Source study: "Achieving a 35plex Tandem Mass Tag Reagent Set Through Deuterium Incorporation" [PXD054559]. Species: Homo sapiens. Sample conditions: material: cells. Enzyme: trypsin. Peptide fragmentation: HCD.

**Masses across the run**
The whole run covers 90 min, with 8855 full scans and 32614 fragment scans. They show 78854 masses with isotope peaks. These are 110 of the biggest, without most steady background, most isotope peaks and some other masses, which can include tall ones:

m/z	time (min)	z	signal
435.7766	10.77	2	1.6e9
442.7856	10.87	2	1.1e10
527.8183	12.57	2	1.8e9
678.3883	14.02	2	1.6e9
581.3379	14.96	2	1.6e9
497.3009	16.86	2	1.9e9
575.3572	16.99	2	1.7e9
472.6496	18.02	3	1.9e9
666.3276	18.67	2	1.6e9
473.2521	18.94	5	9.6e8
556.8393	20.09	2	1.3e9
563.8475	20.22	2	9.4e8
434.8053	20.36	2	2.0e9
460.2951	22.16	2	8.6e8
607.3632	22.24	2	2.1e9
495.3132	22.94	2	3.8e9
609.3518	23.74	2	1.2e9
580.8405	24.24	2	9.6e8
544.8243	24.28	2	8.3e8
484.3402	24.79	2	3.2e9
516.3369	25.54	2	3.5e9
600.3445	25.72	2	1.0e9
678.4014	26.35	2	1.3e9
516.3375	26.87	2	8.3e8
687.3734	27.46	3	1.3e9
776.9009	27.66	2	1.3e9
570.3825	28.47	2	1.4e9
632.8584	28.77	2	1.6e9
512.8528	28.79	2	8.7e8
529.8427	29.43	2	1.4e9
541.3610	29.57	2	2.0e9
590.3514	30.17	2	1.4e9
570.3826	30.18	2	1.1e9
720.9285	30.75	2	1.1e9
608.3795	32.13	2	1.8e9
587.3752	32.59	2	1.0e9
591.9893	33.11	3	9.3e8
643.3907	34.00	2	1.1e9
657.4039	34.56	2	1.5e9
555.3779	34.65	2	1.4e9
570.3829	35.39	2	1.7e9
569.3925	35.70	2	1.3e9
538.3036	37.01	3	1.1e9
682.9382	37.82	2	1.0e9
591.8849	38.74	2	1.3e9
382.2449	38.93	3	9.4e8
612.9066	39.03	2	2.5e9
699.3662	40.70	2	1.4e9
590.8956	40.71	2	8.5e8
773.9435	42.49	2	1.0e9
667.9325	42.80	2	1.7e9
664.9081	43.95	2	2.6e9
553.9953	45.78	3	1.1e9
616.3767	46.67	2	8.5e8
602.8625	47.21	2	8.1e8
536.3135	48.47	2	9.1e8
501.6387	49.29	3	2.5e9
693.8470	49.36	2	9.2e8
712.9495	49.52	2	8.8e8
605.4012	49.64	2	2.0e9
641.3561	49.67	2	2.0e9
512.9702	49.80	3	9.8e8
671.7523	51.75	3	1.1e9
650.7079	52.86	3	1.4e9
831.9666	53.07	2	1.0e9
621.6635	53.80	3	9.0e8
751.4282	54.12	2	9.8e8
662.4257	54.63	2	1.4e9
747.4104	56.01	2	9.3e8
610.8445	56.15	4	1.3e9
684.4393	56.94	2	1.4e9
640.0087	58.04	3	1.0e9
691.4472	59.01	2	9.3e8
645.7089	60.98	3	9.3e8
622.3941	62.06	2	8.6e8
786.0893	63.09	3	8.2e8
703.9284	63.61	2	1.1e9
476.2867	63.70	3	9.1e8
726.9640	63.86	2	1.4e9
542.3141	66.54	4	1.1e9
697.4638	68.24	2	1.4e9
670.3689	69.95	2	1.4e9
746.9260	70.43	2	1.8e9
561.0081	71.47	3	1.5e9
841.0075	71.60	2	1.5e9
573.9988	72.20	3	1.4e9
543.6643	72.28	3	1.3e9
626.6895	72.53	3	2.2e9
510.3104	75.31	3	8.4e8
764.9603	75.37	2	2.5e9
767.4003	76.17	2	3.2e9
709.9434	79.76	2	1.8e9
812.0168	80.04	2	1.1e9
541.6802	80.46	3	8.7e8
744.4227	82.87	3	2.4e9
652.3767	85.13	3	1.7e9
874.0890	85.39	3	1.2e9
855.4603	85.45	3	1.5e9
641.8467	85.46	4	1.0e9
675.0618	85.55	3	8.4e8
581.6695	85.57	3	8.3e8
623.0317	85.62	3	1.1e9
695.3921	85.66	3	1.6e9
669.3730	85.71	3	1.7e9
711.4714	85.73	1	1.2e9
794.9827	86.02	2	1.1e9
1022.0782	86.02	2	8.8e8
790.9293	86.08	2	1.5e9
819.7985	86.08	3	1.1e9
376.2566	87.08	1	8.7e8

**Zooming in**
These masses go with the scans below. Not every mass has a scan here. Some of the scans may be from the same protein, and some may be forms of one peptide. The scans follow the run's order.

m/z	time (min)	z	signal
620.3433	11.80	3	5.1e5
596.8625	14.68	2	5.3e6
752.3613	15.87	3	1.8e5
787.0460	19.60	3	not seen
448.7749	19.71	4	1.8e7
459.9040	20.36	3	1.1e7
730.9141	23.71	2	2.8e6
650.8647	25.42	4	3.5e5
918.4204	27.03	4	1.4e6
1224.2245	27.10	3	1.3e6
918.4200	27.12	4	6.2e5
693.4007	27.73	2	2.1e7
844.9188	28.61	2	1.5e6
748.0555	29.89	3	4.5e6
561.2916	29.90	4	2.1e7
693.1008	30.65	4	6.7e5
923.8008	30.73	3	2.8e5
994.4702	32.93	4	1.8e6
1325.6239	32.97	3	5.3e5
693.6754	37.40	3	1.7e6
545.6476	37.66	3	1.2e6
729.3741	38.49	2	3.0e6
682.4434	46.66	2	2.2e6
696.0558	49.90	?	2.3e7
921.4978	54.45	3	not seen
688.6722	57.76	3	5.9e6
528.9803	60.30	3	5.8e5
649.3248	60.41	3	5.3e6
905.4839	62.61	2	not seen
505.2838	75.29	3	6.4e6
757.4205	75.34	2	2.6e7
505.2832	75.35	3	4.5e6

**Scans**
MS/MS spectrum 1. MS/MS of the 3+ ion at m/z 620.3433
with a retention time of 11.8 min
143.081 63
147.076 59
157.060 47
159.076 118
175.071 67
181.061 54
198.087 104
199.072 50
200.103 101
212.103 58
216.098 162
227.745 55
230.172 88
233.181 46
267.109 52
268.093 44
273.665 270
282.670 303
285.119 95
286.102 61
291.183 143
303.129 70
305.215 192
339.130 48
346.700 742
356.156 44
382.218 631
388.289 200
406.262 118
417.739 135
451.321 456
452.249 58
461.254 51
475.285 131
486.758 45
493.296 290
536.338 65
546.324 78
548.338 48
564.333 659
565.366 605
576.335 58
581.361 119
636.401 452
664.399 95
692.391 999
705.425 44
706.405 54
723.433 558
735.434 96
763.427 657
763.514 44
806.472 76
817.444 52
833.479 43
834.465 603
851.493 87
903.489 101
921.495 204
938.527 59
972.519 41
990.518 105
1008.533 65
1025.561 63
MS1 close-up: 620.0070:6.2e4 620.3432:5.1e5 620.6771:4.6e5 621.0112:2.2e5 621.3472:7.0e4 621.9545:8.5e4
Annotation:
143.081: internal AA
147.076: internal SS-CO
157.060: internal SS-H2O
159.076: internal SA
175.071: internal SS
198.087: internal SQ-H2O
200.103: internal AQ
216.098: internal SQ
285.119: internal SSQ-H2O
303.129: internal SSQ
305.215: tag ion
406.262: b1
417.739: y5-NH3^2+
451.321: y1
461.254: y6-NH3^2+
475.285: b2-H2O
493.296: b2
536.338: a3
546.324: b3-H2O
548.338: y2-NH3
564.333: b3
565.366: y2
636.401: y3
664.399: a4
692.391: b4
705.425: y4-H2O
706.405: y4-NH3
723.433: y4
735.434: a5
763.427: b5
806.472: a6
817.444: b6-NH3
833.479: y5-H2O
834.465: b6
851.493: y5
903.489: b7-H2O
921.495: b7
938.527: y6
990.518: b8-H2O
1008.533: b8
1025.561: y7
Sequences that fit:
1) [TMTpro]-TSAQAASSQSANK[TMTpro]	0.99

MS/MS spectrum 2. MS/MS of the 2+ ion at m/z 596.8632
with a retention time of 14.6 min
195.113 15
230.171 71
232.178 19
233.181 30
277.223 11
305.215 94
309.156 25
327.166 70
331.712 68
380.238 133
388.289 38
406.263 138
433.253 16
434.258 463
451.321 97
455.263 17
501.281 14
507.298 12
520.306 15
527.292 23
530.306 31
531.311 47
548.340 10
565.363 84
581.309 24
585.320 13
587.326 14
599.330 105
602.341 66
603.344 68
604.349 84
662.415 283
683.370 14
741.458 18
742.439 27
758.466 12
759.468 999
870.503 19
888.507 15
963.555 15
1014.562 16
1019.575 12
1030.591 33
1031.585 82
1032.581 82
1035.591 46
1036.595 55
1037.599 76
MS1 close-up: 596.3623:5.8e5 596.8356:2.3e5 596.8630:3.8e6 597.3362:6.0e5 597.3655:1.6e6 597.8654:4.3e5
Annotation: nothing assigned
Sequences that fit: unidentified

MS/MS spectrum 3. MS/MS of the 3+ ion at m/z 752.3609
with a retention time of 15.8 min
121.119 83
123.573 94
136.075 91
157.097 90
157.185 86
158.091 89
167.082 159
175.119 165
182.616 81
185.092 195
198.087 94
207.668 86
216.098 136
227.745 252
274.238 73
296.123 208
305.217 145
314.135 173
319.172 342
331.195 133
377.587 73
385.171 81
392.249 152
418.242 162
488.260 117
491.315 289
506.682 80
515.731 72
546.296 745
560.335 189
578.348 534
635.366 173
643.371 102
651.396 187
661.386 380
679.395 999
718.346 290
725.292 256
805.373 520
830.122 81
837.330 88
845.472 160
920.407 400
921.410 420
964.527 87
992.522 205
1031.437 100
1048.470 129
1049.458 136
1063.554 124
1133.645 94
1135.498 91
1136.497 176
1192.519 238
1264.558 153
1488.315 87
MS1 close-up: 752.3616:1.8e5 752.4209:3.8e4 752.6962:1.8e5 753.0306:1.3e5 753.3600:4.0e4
Annotation:
157.097: internal VG
158.091: y1-NH3
167.082: internal PS-H2O
175.119: y1
185.092: internal PS
198.087: internal SQ-H2O
216.098: internal SQ
296.123: internal PSE-H2O
305.217: tag ion
314.135: internal PSE
319.172: y3
385.171: internal PSEA
392.249: b1
418.242: y4
491.315: b2
515.731: y11-H2O^2+
546.296: y6
560.335: b3-H2O
578.348: b3
651.396: a4
661.386: b4-H2O
679.395: b4
718.346: y8
805.373: y9
845.472: b6-H2O
920.407: y10
921.410: y10 isotope
964.527: a7
992.522: b7
1031.437: y11-NH3
1048.470: y11
1063.554: b8
1135.498: y12
1192.519: y13
Sequences that fit:
1) [TMTpro]-SVSTPSEAGSQDSGDGAVGSR	0.99

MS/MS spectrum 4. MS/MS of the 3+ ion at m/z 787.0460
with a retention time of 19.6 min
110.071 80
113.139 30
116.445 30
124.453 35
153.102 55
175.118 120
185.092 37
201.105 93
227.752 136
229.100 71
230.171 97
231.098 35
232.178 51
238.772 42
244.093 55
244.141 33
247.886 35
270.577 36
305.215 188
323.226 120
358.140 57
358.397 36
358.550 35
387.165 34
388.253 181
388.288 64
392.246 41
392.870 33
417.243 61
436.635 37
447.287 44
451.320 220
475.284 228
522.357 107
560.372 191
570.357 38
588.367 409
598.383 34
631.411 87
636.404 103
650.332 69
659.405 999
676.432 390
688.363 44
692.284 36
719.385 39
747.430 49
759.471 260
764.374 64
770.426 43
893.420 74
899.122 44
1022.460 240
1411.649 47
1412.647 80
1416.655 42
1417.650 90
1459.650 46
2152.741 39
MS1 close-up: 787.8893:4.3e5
Annotation:
305.215: tag ion
392.246: b1
451.320: y1
522.357: y2
636.404: y3
650.332: b3
747.430: y4-NH3
764.374: b4
893.420: b5
1022.460: b6
Sequences that fit:
1) [TMTpro]-SEENEEPMETDQNAK[TMTpro]	0.99

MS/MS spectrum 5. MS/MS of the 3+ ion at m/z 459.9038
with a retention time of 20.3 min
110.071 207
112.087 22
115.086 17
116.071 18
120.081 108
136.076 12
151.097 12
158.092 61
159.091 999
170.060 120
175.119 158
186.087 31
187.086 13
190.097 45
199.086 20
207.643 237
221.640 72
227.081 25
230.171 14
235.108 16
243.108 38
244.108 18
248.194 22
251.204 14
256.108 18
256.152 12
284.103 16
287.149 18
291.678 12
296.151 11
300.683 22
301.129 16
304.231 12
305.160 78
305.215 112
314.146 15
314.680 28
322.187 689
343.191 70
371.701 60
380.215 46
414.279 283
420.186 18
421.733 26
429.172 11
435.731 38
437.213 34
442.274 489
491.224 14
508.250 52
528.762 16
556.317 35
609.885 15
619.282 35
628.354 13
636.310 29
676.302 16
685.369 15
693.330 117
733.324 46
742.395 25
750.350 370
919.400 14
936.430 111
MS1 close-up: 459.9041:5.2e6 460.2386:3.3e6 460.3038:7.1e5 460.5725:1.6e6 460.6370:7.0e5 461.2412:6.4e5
Annotation:
110.071: H immonium
112.087: R-NH3 immonium
120.081: F immonium
158.092: y1-NH3
159.091: W immonium
175.119: y1
186.087: internal GQ
221.640: b1^2+
243.108: internal GGQ
244.108: internal WG
301.129: internal WGG
305.160: y2-NH3
305.215: tag ion
314.146: internal GGQA
314.680: b2^2+
322.187: y2
343.191: b3^2+
371.701: b4^2+
414.279: a1
420.186: y3-NH3
435.731: b5^2+
437.213: y3
442.274: b1
491.224: y4-NH3
508.250: y4
528.762: b7^2+
619.282: y5-NH3
628.354: b2
636.310: y5
676.302: y6-NH3
685.369: b3
693.330: y6
733.324: y7-NH3
742.395: b4
750.350: y7
919.400: y8-NH3
936.430: y8
Sequences that fit:
1) [TMTpro]-HWGGQADFR	0.99

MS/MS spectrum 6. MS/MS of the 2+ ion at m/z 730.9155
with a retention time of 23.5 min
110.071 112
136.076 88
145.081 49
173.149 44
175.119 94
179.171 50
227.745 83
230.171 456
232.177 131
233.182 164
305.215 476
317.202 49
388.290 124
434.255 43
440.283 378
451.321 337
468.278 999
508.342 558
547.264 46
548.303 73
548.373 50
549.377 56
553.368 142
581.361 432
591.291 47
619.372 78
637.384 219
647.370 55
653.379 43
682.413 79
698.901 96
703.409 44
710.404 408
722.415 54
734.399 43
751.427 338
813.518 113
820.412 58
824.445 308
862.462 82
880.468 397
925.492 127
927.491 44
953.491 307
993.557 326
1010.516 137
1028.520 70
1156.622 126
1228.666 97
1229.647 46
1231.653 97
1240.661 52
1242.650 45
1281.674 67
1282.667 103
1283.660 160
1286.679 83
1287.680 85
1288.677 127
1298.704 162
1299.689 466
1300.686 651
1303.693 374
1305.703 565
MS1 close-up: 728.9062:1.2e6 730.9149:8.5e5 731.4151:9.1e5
Annotation:
136.076: Y immonium
305.215: tag ion
440.283: a1
451.321: y1
468.278: b1
508.342: y2
553.368: a2
581.361: b2
619.372: y3-H2O
637.384: y3
682.413: a3
710.404: b3
734.399: y4-NH3
751.427: y4
824.445: b4
862.462: y5-H2O
880.468: y5
925.492: a5
953.491: b5
993.557: y6
1010.516: b6
Sequences that fit:
1) [TMTpro]-YIENEGK[TMTpro]	0.65
2) [TMTpro]-YLENEGK[TMTpro]	0.35
Leucine and isoleucine cannot be told apart here.

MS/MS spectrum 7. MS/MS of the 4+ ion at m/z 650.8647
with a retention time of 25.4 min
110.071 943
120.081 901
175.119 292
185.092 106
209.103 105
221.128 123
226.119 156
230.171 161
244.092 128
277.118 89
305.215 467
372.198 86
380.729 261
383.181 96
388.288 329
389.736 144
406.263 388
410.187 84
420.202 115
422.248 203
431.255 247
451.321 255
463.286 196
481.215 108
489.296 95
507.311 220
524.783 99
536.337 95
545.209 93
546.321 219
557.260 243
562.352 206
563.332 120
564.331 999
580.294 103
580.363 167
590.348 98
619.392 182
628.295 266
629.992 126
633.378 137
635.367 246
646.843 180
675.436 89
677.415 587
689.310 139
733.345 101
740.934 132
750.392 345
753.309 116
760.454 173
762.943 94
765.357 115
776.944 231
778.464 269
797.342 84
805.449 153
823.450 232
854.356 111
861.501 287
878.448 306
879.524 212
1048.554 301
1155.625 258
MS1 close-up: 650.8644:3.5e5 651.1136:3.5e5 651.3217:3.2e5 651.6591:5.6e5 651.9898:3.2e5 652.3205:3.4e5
Annotation:
305.215: tag ion
406.263: b1
451.321: y1
489.296: b2-H2O
507.311: b2
524.783: y6^2+
562.352: y2-H2O
563.332: y2-NH3
580.363: y2
635.367: b3
675.436: internal LEK[TMTpro]
740.934: y7^2+
750.392: b4
776.944: b8^2+
805.449: y8^2+
823.450: y4
878.448: b5
1048.554: y6
Sequences that fit:
1) [TMTpro]-TTQDQLEK[TMTpro]PQNEEK[TMTpro]	0.99

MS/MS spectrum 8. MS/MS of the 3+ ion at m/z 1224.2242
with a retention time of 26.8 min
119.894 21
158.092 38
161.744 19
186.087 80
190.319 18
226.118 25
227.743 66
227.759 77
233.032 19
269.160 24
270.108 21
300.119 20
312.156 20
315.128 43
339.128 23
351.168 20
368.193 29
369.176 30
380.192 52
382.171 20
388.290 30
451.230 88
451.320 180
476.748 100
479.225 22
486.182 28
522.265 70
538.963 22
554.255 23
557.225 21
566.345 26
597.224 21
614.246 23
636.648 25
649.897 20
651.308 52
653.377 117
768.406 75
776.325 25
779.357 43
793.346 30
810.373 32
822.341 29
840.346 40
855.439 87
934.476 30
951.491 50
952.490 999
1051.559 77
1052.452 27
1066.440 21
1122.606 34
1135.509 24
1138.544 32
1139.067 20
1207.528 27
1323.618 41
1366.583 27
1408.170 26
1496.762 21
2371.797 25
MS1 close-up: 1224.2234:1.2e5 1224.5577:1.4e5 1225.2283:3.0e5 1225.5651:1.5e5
Annotation:
158.092: a2
186.087: b2
226.118: internal PQ
300.119: internal PSD
312.156: internal PVD
315.128: b3
368.193: internal NGPV
369.176: internal GPVD
380.192: internal PGPQ
451.230: internal PGPQA
451.320: y1
476.748: y6^2+
522.265: internal PGPQAA
554.255: internal PVDGQG
557.225: b5
566.345: y2
597.224: b6-NH3
614.246: b6
653.377: y3
768.406: y4
793.346: b8-NH3
810.373: b8
855.439: y5
934.476: y6-H2O
952.490: y6
1051.559: y7
1122.606: y8
Sequences that fit:
1) NAEQNGPVDGQGDNPGPQAAEQGTDTAVPSDSDK[TMTpro]	0.90

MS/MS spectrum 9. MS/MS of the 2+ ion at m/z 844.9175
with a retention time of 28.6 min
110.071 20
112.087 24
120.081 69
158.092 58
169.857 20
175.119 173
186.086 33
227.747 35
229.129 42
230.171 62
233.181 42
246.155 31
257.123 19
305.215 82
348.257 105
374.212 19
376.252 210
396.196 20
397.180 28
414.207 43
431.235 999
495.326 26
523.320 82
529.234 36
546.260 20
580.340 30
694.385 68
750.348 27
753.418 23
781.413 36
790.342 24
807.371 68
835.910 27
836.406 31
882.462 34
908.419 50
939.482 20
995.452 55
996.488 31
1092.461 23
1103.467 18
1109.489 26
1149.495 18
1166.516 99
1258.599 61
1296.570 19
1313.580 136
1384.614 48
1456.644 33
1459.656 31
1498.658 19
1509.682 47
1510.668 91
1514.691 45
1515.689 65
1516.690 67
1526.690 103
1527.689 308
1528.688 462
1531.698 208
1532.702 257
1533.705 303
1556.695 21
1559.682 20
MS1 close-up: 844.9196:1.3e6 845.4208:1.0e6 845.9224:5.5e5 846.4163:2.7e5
Annotation:
112.087: R-NH3 immonium
120.081: F immonium
158.092: y1-NH3
175.119: y1
186.086: internal GQ
229.129: y2-NH3
246.155: y2
257.123: internal GQA
305.215: tag ion
348.257: a1
374.212: y3
376.252: b1
414.207: y4-NH3
431.235: y4
495.326: a2
523.320: b2
529.234: y5-NH3
546.260: y5
580.340: b3
694.385: b4
750.348: y7
753.418: a5
781.413: b5
790.342: y8-NH3
807.371: y8
835.910: parent-H2O^2+
836.406: parent-NH3^2+
882.462: b6
908.419: y9
939.482: b7
995.452: y10
1092.461: y11-NH3
1109.489: y11
1149.495: y12-NH3
1166.516: y12
1258.599: b10
1296.570: y13-NH3
1313.580: y13
Sequences that fit:
1) [TMTpro]-AFGNSTGGFDGQAR	0.99

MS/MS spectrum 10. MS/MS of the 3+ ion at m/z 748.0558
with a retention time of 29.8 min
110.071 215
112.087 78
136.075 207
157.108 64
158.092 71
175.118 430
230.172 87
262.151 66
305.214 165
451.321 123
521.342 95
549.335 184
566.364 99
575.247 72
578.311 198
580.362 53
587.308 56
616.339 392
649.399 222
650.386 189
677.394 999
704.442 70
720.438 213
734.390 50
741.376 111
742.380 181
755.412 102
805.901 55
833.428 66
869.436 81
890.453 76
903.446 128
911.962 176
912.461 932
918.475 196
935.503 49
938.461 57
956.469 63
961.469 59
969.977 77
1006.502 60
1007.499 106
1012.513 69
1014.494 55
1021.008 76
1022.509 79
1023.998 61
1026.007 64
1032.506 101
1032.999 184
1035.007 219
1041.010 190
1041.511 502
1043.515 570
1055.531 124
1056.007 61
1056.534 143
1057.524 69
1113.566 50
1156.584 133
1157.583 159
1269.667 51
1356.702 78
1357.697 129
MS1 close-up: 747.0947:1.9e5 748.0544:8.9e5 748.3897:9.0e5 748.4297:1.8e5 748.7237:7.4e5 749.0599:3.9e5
Annotation:
110.071: H immonium
112.087: R-NH3 immonium
136.075: Y immonium
157.108: y1-H2O
158.092: y1-NH3
175.118: y1
262.151: y2
305.214: tag ion
578.311: b3
587.308: y10^2+
616.339: y6
741.376: b4
742.380: parent-NH3^3+
755.412: y7-NH3
869.436: b5
903.446: b13-NH3^2+
911.962: b13^2+
918.475: y8-NH3
935.503: y8
938.461: b6-H2O
956.469: b6
1026.007: b16-NH3^2+
1055.531: y9-NH3
1056.534: y9-NH3 isotope
1156.584: y10-NH3
1157.583: y10-NH3 isotope
1269.667: y11-NH3
1356.702: y12-NH3
1357.697: y12-NH3 isotope
Sequences that fit:
1) [TMTpro]-DSAYQSITHYRPVSASR	0.99

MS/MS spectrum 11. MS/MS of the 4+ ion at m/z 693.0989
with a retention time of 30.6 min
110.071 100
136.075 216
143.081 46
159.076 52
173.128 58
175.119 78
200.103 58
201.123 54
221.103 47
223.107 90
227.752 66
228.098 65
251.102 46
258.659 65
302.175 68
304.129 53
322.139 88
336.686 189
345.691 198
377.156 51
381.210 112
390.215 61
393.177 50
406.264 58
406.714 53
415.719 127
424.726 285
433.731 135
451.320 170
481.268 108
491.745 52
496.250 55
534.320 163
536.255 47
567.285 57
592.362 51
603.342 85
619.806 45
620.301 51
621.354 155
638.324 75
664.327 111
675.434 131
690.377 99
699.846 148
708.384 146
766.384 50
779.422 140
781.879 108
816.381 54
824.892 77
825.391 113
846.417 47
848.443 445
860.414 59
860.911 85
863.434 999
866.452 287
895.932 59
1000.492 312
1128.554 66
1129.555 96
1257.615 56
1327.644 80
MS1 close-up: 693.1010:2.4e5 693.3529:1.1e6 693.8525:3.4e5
Annotation:
110.071: H immonium
136.075: Y immonium
143.081: internal AA
159.076: internal SA
173.128: internal SL-CO
175.119: y1
200.103: internal AQ
201.123: internal SL
223.107: internal SY-CO
251.102: internal SY
304.129: internal ASY-H2O
322.139: internal ASY
393.177: internal AASY
406.264: b1
491.745: y9-H2O^2+
496.250: y4
534.320: b2
567.285: y5
603.342: b3-H2O
619.806: y11-H2O^2+
620.301: y11-NH3^2+
621.354: b3
638.324: y6
664.327: y12^2+
690.377: b4-H2O
699.846: y13^2+
708.384: b4
766.384: y7
779.422: b5
816.381: y15-NH3^2+
824.892: y15^2+
825.391: y15^2+ isotope
846.417: y8-NH3
848.443: b6-H2O
860.414: y16^2+
860.911: y16^2+ isotope
863.434: y8
866.452: b6
895.932: y17^2+
1000.492: y9
1128.554: y10
1327.644: y12
Sequences that fit:
1) [TMTpro]-TQSSASLAASYAAQQHPQAAASYR	0.99

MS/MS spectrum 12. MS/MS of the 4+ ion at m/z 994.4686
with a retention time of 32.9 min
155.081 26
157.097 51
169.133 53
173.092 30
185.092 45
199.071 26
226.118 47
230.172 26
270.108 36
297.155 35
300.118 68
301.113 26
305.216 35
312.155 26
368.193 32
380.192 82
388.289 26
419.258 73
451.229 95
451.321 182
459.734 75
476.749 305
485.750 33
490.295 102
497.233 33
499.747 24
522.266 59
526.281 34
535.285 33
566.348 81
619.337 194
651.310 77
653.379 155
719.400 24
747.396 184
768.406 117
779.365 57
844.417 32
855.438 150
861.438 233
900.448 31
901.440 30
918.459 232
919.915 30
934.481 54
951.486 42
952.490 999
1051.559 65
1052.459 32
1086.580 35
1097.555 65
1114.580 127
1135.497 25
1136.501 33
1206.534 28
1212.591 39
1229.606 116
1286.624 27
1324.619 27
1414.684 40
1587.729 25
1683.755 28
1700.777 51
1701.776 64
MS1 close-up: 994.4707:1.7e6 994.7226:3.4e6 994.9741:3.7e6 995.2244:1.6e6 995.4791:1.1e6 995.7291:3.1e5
Relative to scan 8, this peptide measures about 304.19 Da heavier. Shared peaks include scan 8's y1, y2, y3, y4, y5, y6, y6^2+ and y7. Moved by the same mass: scan 8's b3 to 619.337, b5 to 861.438, b6 to 918.459, b8 to 1114.580.
Annotation:
155.081: internal GP
157.097: internal PS-CO
173.092: internal TA
185.092: internal PS
226.118: internal PQ
297.155: internal PQA
300.118: internal PSD
301.113: internal DGQ
305.216: tag ion
312.155: internal PVD
368.193: internal NGPV
380.192: internal PGPQ
419.258: b1
451.229: internal PGPQA
451.321: y1
476.749: y6^2+
490.295: b2
497.233: internal PVDGQ
522.266: internal PGPQAA
526.281: y7^2+
566.348: y2
619.337: b3
653.379: y3
719.400: a4
747.396: b4
768.406: y4
844.417: b5-NH3
855.438: y5
861.438: b5
900.448: b6-H2O
901.440: b6-NH3
918.459: b6
934.481: y6-H2O
952.490: y6
1051.559: y7
1086.580: a8
1097.555: b8-NH3
1114.580: b8
1212.591: b9-NH3
1229.606: b9
1286.624: b10
1414.684: b11
1683.755: b14-NH3
1700.777: b14
1701.776: b14 isotope
Sequences that fit:
1) [TMTpro]-NAEQNGPVDGQGDNPGPQAAEQGTDTAVPSDSDK[TMTpro]	0.99

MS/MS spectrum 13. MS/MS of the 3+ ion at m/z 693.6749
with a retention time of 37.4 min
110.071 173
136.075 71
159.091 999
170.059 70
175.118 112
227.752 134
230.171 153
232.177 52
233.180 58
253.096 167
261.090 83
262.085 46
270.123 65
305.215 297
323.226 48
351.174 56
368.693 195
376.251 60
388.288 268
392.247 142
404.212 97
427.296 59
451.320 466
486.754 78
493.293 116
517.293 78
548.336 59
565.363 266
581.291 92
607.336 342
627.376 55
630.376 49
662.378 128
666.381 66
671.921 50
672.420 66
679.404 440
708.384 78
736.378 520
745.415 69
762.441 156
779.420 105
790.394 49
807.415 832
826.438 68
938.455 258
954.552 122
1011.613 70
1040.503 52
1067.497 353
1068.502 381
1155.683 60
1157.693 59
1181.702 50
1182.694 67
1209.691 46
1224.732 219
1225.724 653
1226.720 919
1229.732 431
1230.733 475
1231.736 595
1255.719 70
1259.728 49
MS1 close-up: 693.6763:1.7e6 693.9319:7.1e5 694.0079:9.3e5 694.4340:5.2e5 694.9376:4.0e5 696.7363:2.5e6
Annotation:
159.091: W immonium
261.090: internal ME
262.085: internal M[Oxidation]N
305.215: tag ion
392.247: b1
451.320: y1
493.293: b2
548.336: y2-NH3
565.363: y2
607.336: b3
662.378: y3-NH3
679.404: y3
708.384: a4
736.378: b4
762.441: y4-CH4SO
779.420: a5
790.394: b5-NH3
807.415: b5
826.438: y4
938.455: b6
1067.497: b7
1068.502: b7 isotope
Sequences that fit:
1) [TMTpro]-STNEAMEWM[Oxidation]NNK[TMTpro]	0.99

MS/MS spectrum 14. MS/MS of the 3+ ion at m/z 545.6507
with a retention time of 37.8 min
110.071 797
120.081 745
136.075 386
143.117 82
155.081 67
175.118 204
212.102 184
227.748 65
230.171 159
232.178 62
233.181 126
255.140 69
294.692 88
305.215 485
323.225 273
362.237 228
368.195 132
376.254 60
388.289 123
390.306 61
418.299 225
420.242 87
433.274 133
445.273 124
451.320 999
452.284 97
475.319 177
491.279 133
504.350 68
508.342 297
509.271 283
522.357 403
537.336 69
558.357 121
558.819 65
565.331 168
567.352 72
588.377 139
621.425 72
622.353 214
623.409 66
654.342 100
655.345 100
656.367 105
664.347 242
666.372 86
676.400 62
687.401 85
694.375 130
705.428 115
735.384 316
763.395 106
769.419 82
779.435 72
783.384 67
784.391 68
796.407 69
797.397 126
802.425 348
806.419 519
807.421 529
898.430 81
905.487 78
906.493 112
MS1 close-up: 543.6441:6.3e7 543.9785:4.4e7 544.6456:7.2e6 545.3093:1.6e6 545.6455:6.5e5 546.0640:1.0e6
Annotation: nothing assigned
Sequences that fit: no reliable match

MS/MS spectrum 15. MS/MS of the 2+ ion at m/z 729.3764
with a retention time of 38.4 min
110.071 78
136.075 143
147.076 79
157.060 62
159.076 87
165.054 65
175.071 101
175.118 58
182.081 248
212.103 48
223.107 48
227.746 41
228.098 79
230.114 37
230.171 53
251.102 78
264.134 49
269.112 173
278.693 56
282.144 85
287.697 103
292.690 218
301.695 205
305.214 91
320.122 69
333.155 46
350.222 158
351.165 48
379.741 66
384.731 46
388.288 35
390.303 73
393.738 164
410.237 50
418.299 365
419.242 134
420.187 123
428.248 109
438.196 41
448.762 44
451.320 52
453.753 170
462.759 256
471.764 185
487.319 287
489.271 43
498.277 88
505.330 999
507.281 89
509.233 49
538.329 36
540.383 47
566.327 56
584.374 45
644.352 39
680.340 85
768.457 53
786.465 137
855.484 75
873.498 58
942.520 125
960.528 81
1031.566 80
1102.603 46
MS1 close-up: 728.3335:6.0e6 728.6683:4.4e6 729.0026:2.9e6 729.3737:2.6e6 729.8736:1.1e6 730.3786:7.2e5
Annotation:
136.075: Y immonium
147.076: internal SS-CO
157.060: internal SS-H2O
159.076: internal SA
175.071: internal SS
182.081: y1
212.103: internal SAA-H2O
230.114: internal SAA
251.102: y2-H2O
264.134: internal SPP-H2O
269.112: y2
282.144: internal SPP
305.214: tag ion
390.303: a1
418.299: b1
487.319: b2-H2O
505.330: b2
584.374: b3-H2O
768.457: b5-H2O
786.465: b5
855.484: b6-H2O
873.498: b6
942.520: b7-H2O
960.528: b7
1031.566: b8
1102.603: b9
Sequences that fit:
1) [TMTpro]-LSPPSSSAASSY	0.99

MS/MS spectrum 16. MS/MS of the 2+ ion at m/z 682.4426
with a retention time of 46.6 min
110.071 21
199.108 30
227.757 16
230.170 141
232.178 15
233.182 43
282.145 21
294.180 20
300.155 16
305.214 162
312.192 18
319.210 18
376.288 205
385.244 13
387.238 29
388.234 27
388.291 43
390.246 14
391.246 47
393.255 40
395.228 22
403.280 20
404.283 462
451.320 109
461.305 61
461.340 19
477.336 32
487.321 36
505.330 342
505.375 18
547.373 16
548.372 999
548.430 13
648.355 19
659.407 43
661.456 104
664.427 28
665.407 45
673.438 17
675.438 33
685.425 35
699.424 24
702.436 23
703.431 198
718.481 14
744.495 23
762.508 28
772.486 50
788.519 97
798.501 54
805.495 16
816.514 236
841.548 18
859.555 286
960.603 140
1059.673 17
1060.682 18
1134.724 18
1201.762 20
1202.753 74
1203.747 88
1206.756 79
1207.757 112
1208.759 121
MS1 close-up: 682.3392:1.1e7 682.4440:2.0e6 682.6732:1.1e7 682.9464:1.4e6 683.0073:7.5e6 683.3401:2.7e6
Annotation:
199.108: internal TP
282.145: internal TPT-H2O
294.180: internal PTL-H2O
300.155: internal TPT
305.214: tag ion
312.192: internal PTL
376.288: a1
404.283: b1
451.320: y1
477.336: a2
487.321: b2-H2O
505.330: b2
548.372: y2
661.456: y3
673.438: parent-H2O^2+
675.438: a4
685.425: b4-H2O
703.431: b4
744.495: y4-H2O
762.508: y4
788.519: a5
798.501: b5-H2O
816.514: b5
841.548: y5-H2O
859.555: y5
960.603: y6
Sequences that fit:
1) [TMTpro]-VTPTLPK[TMTpro]	0.99

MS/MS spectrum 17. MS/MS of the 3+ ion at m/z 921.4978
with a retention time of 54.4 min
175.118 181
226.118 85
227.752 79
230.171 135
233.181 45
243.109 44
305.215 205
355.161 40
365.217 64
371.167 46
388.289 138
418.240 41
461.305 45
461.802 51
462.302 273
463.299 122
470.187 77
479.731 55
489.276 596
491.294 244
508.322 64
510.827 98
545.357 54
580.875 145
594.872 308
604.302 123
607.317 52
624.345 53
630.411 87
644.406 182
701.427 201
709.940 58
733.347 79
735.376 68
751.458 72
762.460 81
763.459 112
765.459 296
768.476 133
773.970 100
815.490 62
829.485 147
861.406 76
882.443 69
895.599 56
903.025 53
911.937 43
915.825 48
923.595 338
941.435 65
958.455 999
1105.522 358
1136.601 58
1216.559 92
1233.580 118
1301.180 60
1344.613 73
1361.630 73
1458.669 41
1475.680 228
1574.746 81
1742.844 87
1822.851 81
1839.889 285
Annotation:
175.118: y1
226.118: internal PQ
243.109: internal NQ
305.215: tag ion
355.161: internal PQE
365.217: internal PPAV
371.167: internal NQQ
418.240: y4
462.302: b2^2+
463.299: a1
470.187: internal PQED
479.731: y9^2+
489.276: y5
491.294: b1
510.827: b3^2+
594.872: b5^2+
604.302: y6
607.317: internal PPAVNQ
644.406: b6^2+
701.427: b7^2+
733.347: y7
765.459: b8^2+
829.485: b9^2+
861.406: y8
895.599: a2
903.025: b10^2+
911.937: y17-NH3^2+
915.825: parent-NH3^3+
923.595: b2
941.435: y9-NH3
958.455: y9
1105.522: y10
1136.601: y18^2+
1216.559: y11-NH3
1233.580: y11
1344.613: y12-NH3
1361.630: y12
1458.669: y13-NH3
1475.680: y13
1574.746: y14
1742.844: y16
1822.851: y17-NH3
1839.889: y17
Sequences that fit:
1) [TMTpro]-WK[TMTpro]PPAVNQQFPQEDAGSVR	0.99

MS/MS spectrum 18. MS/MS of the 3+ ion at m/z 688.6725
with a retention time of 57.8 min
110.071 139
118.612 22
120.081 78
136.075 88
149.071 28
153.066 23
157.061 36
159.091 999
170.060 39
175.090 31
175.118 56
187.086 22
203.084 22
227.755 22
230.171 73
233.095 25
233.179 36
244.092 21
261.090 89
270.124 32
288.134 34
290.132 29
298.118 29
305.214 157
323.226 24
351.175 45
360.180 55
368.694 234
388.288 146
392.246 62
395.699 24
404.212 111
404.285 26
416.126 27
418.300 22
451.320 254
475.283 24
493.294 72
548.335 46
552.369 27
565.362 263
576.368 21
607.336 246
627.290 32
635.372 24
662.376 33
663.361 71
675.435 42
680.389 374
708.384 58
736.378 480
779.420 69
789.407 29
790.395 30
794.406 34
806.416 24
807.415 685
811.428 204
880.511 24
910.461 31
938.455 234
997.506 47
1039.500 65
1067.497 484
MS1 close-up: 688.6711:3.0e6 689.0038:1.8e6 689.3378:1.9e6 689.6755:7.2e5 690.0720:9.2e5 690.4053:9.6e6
Relative to scan 13, the neutral mass is about 15.01 Da lighter. The peaks in common include that scan's b2, b3, b4, b5, b6, b7, y1 and y2. Shifted by that mass: scan 13's y4 to 811.428.
Annotation:
159.091: W immonium
175.090: internal AM-CO
203.084: internal AM
233.095: internal ME-CO
244.092: internal NE
261.090: internal ME
305.214: tag ion
392.246: b1
451.320: y1
475.283: b2-H2O
493.294: b2
548.335: y2-NH3
565.362: y2
607.336: b3
662.376: y3-H2O
663.361: y3-NH3
680.389: y3
708.384: a4
736.378: b4
779.420: a5
789.407: b5-H2O
790.395: b5-NH3
794.406: y4-NH3
807.415: b5
811.428: y4
910.461: a6
938.455: b6
997.506: y5
1039.500: a7
1067.497: b7
Sequences that fit:
1) [TMTpro]-STNEAMEWMN[Deamidated]NK[TMTpro]	0.99

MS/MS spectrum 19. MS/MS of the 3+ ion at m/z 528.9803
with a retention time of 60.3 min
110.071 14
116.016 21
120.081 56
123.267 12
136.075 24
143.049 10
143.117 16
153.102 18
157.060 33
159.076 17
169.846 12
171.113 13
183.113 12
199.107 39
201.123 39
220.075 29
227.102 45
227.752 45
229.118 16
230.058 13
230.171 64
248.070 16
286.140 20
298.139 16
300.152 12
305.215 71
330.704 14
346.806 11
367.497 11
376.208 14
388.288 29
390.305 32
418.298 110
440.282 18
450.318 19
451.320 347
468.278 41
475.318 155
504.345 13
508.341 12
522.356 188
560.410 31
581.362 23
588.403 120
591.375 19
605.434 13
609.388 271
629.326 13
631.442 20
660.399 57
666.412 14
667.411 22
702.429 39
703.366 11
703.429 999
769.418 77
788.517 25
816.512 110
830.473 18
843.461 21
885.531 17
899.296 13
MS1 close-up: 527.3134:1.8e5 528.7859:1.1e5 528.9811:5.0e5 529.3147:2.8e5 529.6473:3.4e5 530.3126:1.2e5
Annotation:
143.117: internal GL-CO
159.076: internal SA
171.113: internal GL
201.123: internal LD-CO
220.075: internal C[Carbamidomethyl]S-CO
229.118: internal LD
230.058: internal C[Carbamidomethyl]S-H2O
248.070: internal C[Carbamidomethyl]S
286.140: internal GLD
305.215: tag ion
376.208: y4-H2O^2+
390.305: a1
418.298: b1
451.320: y1
475.318: b2
504.345: y2-H2O
522.356: y2
560.410: a3
588.403: b3
591.375: y3-H2O
609.388: y3
703.429: b4
769.418: y4
788.517: a5
816.512: b5
Sequences that fit:
1) [TMTpro]-LGLDIC[Carbamidomethyl]SAK[TMTpro]	0.99

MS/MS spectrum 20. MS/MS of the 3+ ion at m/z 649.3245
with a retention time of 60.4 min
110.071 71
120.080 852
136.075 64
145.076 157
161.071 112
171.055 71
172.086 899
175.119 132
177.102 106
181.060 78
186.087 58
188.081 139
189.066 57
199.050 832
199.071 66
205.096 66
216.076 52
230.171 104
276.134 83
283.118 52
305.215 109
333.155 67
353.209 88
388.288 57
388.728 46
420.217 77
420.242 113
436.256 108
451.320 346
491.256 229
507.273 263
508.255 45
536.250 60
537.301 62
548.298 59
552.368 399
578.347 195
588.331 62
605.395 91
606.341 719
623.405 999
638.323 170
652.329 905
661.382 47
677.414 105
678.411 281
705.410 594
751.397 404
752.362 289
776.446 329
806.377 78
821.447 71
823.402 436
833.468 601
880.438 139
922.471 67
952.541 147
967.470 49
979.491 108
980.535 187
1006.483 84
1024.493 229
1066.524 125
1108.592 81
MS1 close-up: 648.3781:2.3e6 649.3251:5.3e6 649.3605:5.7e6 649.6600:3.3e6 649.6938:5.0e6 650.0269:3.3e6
Annotation:
120.080: F immonium
175.119: y1
305.215: tag ion
333.155: internal ANF
420.217: y4
436.256: b1
491.256: y5
537.301: b2
638.323: y6
652.329: b3
751.397: b4
752.362: y7
806.377: y8-NH3
823.402: y8
880.438: b5
922.471: y9
967.470: b6
979.491: y10
1006.483: b7-H2O
1024.493: b7
1066.524: y11
Sequences that fit:
1) [TMTpro]-MTDVESGVANFASSAR	0.99

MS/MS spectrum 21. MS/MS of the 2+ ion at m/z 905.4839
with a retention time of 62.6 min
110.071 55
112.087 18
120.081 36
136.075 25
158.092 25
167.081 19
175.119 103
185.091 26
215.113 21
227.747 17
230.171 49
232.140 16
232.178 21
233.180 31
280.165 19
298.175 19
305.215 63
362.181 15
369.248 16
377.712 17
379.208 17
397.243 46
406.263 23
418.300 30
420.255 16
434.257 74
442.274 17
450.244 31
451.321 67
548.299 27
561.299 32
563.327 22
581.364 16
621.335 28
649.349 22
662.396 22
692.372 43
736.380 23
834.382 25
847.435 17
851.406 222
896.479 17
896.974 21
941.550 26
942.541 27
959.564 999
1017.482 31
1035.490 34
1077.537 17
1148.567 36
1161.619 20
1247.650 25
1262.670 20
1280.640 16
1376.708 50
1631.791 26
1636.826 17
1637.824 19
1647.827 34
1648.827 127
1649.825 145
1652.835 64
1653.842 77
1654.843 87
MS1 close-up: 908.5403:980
Annotation:
112.087: R-NH3 immonium
120.081: F immonium
158.092: y1-NH3
167.081: internal PS-H2O
175.119: y1
185.091: internal PS
215.113: y2-NH3
232.140: y2
280.165: internal PSL-H2O
298.175: internal PSL
305.215: tag ion
362.181: y3-NH3
379.208: y3
397.243: internal PSLV
406.263: a1
434.257: b1
450.244: y4
548.299: b2
563.327: y5
581.364: internal PSLVIA
649.349: b3
662.396: y6
736.380: b4
834.382: b5-NH3
851.406: b5
896.479: parent-H2O^2+
896.974: parent-NH3^2+
941.550: y9-H2O
942.541: y9-NH3
959.564: y9
1017.482: b7-H2O
1035.490: b7
1148.567: b8
1161.619: y11
1247.650: b9
1262.670: y12
1376.708: y13
Sequences that fit:
1) [TMTpro]-ENTSDPSLVIAFGR	0.99

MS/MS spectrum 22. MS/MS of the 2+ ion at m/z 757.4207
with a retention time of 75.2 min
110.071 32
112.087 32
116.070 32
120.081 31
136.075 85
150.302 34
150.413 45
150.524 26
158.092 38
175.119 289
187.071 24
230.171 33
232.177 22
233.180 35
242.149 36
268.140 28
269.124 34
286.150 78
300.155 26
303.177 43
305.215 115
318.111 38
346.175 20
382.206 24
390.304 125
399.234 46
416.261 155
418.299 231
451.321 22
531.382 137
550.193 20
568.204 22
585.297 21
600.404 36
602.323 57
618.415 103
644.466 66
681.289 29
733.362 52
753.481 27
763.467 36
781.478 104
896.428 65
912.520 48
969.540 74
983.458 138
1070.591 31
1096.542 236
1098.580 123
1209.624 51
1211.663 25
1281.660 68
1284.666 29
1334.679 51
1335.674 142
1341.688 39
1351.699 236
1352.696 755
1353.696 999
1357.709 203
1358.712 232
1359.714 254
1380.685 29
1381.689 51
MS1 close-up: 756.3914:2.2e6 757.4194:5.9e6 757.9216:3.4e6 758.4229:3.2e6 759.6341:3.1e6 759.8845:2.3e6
Annotation:
112.087: R-NH3 immonium
136.075: Y immonium
158.092: y1-NH3
175.119: y1
286.150: y2-NH3
300.155: internal GEL
303.177: y2
305.215: tag ion
318.111: internal MGE
390.304: a1
399.234: y3-NH3
416.261: y3
418.299: b1
531.382: b2
585.297: y5-NH3
600.404: b3-H2O
602.323: y5
618.415: b3
733.362: y6
753.481: a4
763.467: b4-H2O
781.478: b4
896.428: y7
912.520: b5
969.540: b6
983.458: y8
1070.591: a7
1096.542: y9
1098.580: b7
1211.663: b8
Sequences that fit:
1) [TMTpro]-ILSYMGELQR	0.99

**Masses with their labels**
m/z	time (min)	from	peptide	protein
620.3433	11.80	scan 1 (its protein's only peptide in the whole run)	[TMTpro]-TSAQAASSQSANK[TMTpro]	TMEM131 (rests on one peptide)
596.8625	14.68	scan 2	unassigned	-
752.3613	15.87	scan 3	[TMTpro]-SVSTPSEAGSQDSGDGAVGSR	DYNC1I2
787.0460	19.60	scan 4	[TMTpro]-SEENEEPMETDQNAK[TMTpro]	HSPA4
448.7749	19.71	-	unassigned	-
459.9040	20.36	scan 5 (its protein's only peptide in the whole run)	[TMTpro]-HWGGQADFR	BRAT1 (rests on one peptide)
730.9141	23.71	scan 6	[TMTpro]-YIENEGK[TMTpro] (I or L uncertain)	HSPA4 (or a close relative)
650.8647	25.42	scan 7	[TMTpro]-TTQDQLEK[TMTpro]PQNEEK[TMTpro]	PKIB
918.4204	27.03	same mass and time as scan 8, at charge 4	NAEQNGPVDGQGDNPGPQAAEQGTDTAVPSDSDK[TMTpro]	HSPA4
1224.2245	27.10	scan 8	NAEQNGPVDGQGDNPGPQAAEQGTDTAVPSDSDK[TMTpro]	HSPA4
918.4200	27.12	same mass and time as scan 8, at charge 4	NAEQNGPVDGQGDNPGPQAAEQGTDTAVPSDSDK[TMTpro]	HSPA4
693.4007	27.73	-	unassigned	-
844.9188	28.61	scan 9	[TMTpro]-AFGNSTGGFDGQAR	RBM14
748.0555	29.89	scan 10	[TMTpro]-DSAYQSITHYRPVSASR	EMD
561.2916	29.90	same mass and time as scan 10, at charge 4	[TMTpro]-DSAYQSITHYRPVSASR	EMD
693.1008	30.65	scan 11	[TMTpro]-TQSSASLAASYAAQQHPQAAASYR	RBM14
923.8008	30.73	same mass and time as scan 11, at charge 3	[TMTpro]-TQSSASLAASYAAQQHPQAAASYR	RBM14
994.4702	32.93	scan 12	[TMTpro]-NAEQNGPVDGQGDNPGPQAAEQGTDTAVPSDSDK[TMTpro]	HSPA4
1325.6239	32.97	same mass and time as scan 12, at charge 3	[TMTpro]-NAEQNGPVDGQGDNPGPQAAEQGTDTAVPSDSDK[TMTpro]	HSPA4
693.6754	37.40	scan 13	[TMTpro]-STNEAMEWM[Oxidation]NNK[TMTpro]	HSPA4
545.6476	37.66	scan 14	unassigned	-
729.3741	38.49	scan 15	[TMTpro]-LSPPSSSAASSY	EMD
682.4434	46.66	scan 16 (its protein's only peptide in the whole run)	[TMTpro]-VTPTLPK[TMTpro]	PHF8 (rests on one peptide)
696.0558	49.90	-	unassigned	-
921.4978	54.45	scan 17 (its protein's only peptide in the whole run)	[TMTpro]-WK[TMTpro]PPAVNQQFPQEDAGSVR	TTLL4 (rests on one peptide)
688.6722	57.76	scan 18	[TMTpro]-STNEAMEWMN[Deamidated]NK[TMTpro]	HSPA4
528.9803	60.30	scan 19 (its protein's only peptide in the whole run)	[TMTpro]-LGLDIC[Carbamidomethyl]SAK[TMTpro]	L3HYPDH (rests on one peptide)
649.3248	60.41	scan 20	[TMTpro]-MTDVESGVANFASSAR	PKIB
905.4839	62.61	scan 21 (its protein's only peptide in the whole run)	[TMTpro]-ENTSDPSLVIAFGR	LAMP1 (rests on one peptide)
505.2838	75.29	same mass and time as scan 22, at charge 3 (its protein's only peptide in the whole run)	[TMTpro]-ILSYMGELQR	RTKN (rests on one peptide)
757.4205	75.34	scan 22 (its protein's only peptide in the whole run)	[TMTpro]-ILSYMGELQR	RTKN (rests on one peptide)
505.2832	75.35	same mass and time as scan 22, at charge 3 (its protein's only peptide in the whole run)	[TMTpro]-ILSYMGELQR	RTKN (rests on one peptide)

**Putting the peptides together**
- Scans 4, 6, 8, 12, 13 and 18: 4 peptides of Heat shock 70 kDa protein 4 (HSPA4, P34932). These scans cover residues 503-517, 597-603, 737-748 and 799-832 of its 840 residues. 1 of the peptides could also come from a close relative.
- Scans 7 and 20: 2 peptides of cAMP-dependent protein kinase inhibitor beta (PKIB, Q9C010). These scans cover residues 8-23 and 65-78 of its 78 residues.
- Scans 9 and 11: 2 peptides of RNA-binding protein 14 (RBM14, Q96PK6). These scans cover residues 190-203 and 518-541 of its 669 residues.
- Scans 10 and 15: 2 peptides of Emerin (EMD, P50402). These scans cover residues 48-59 and 158-174 of its 254 residues.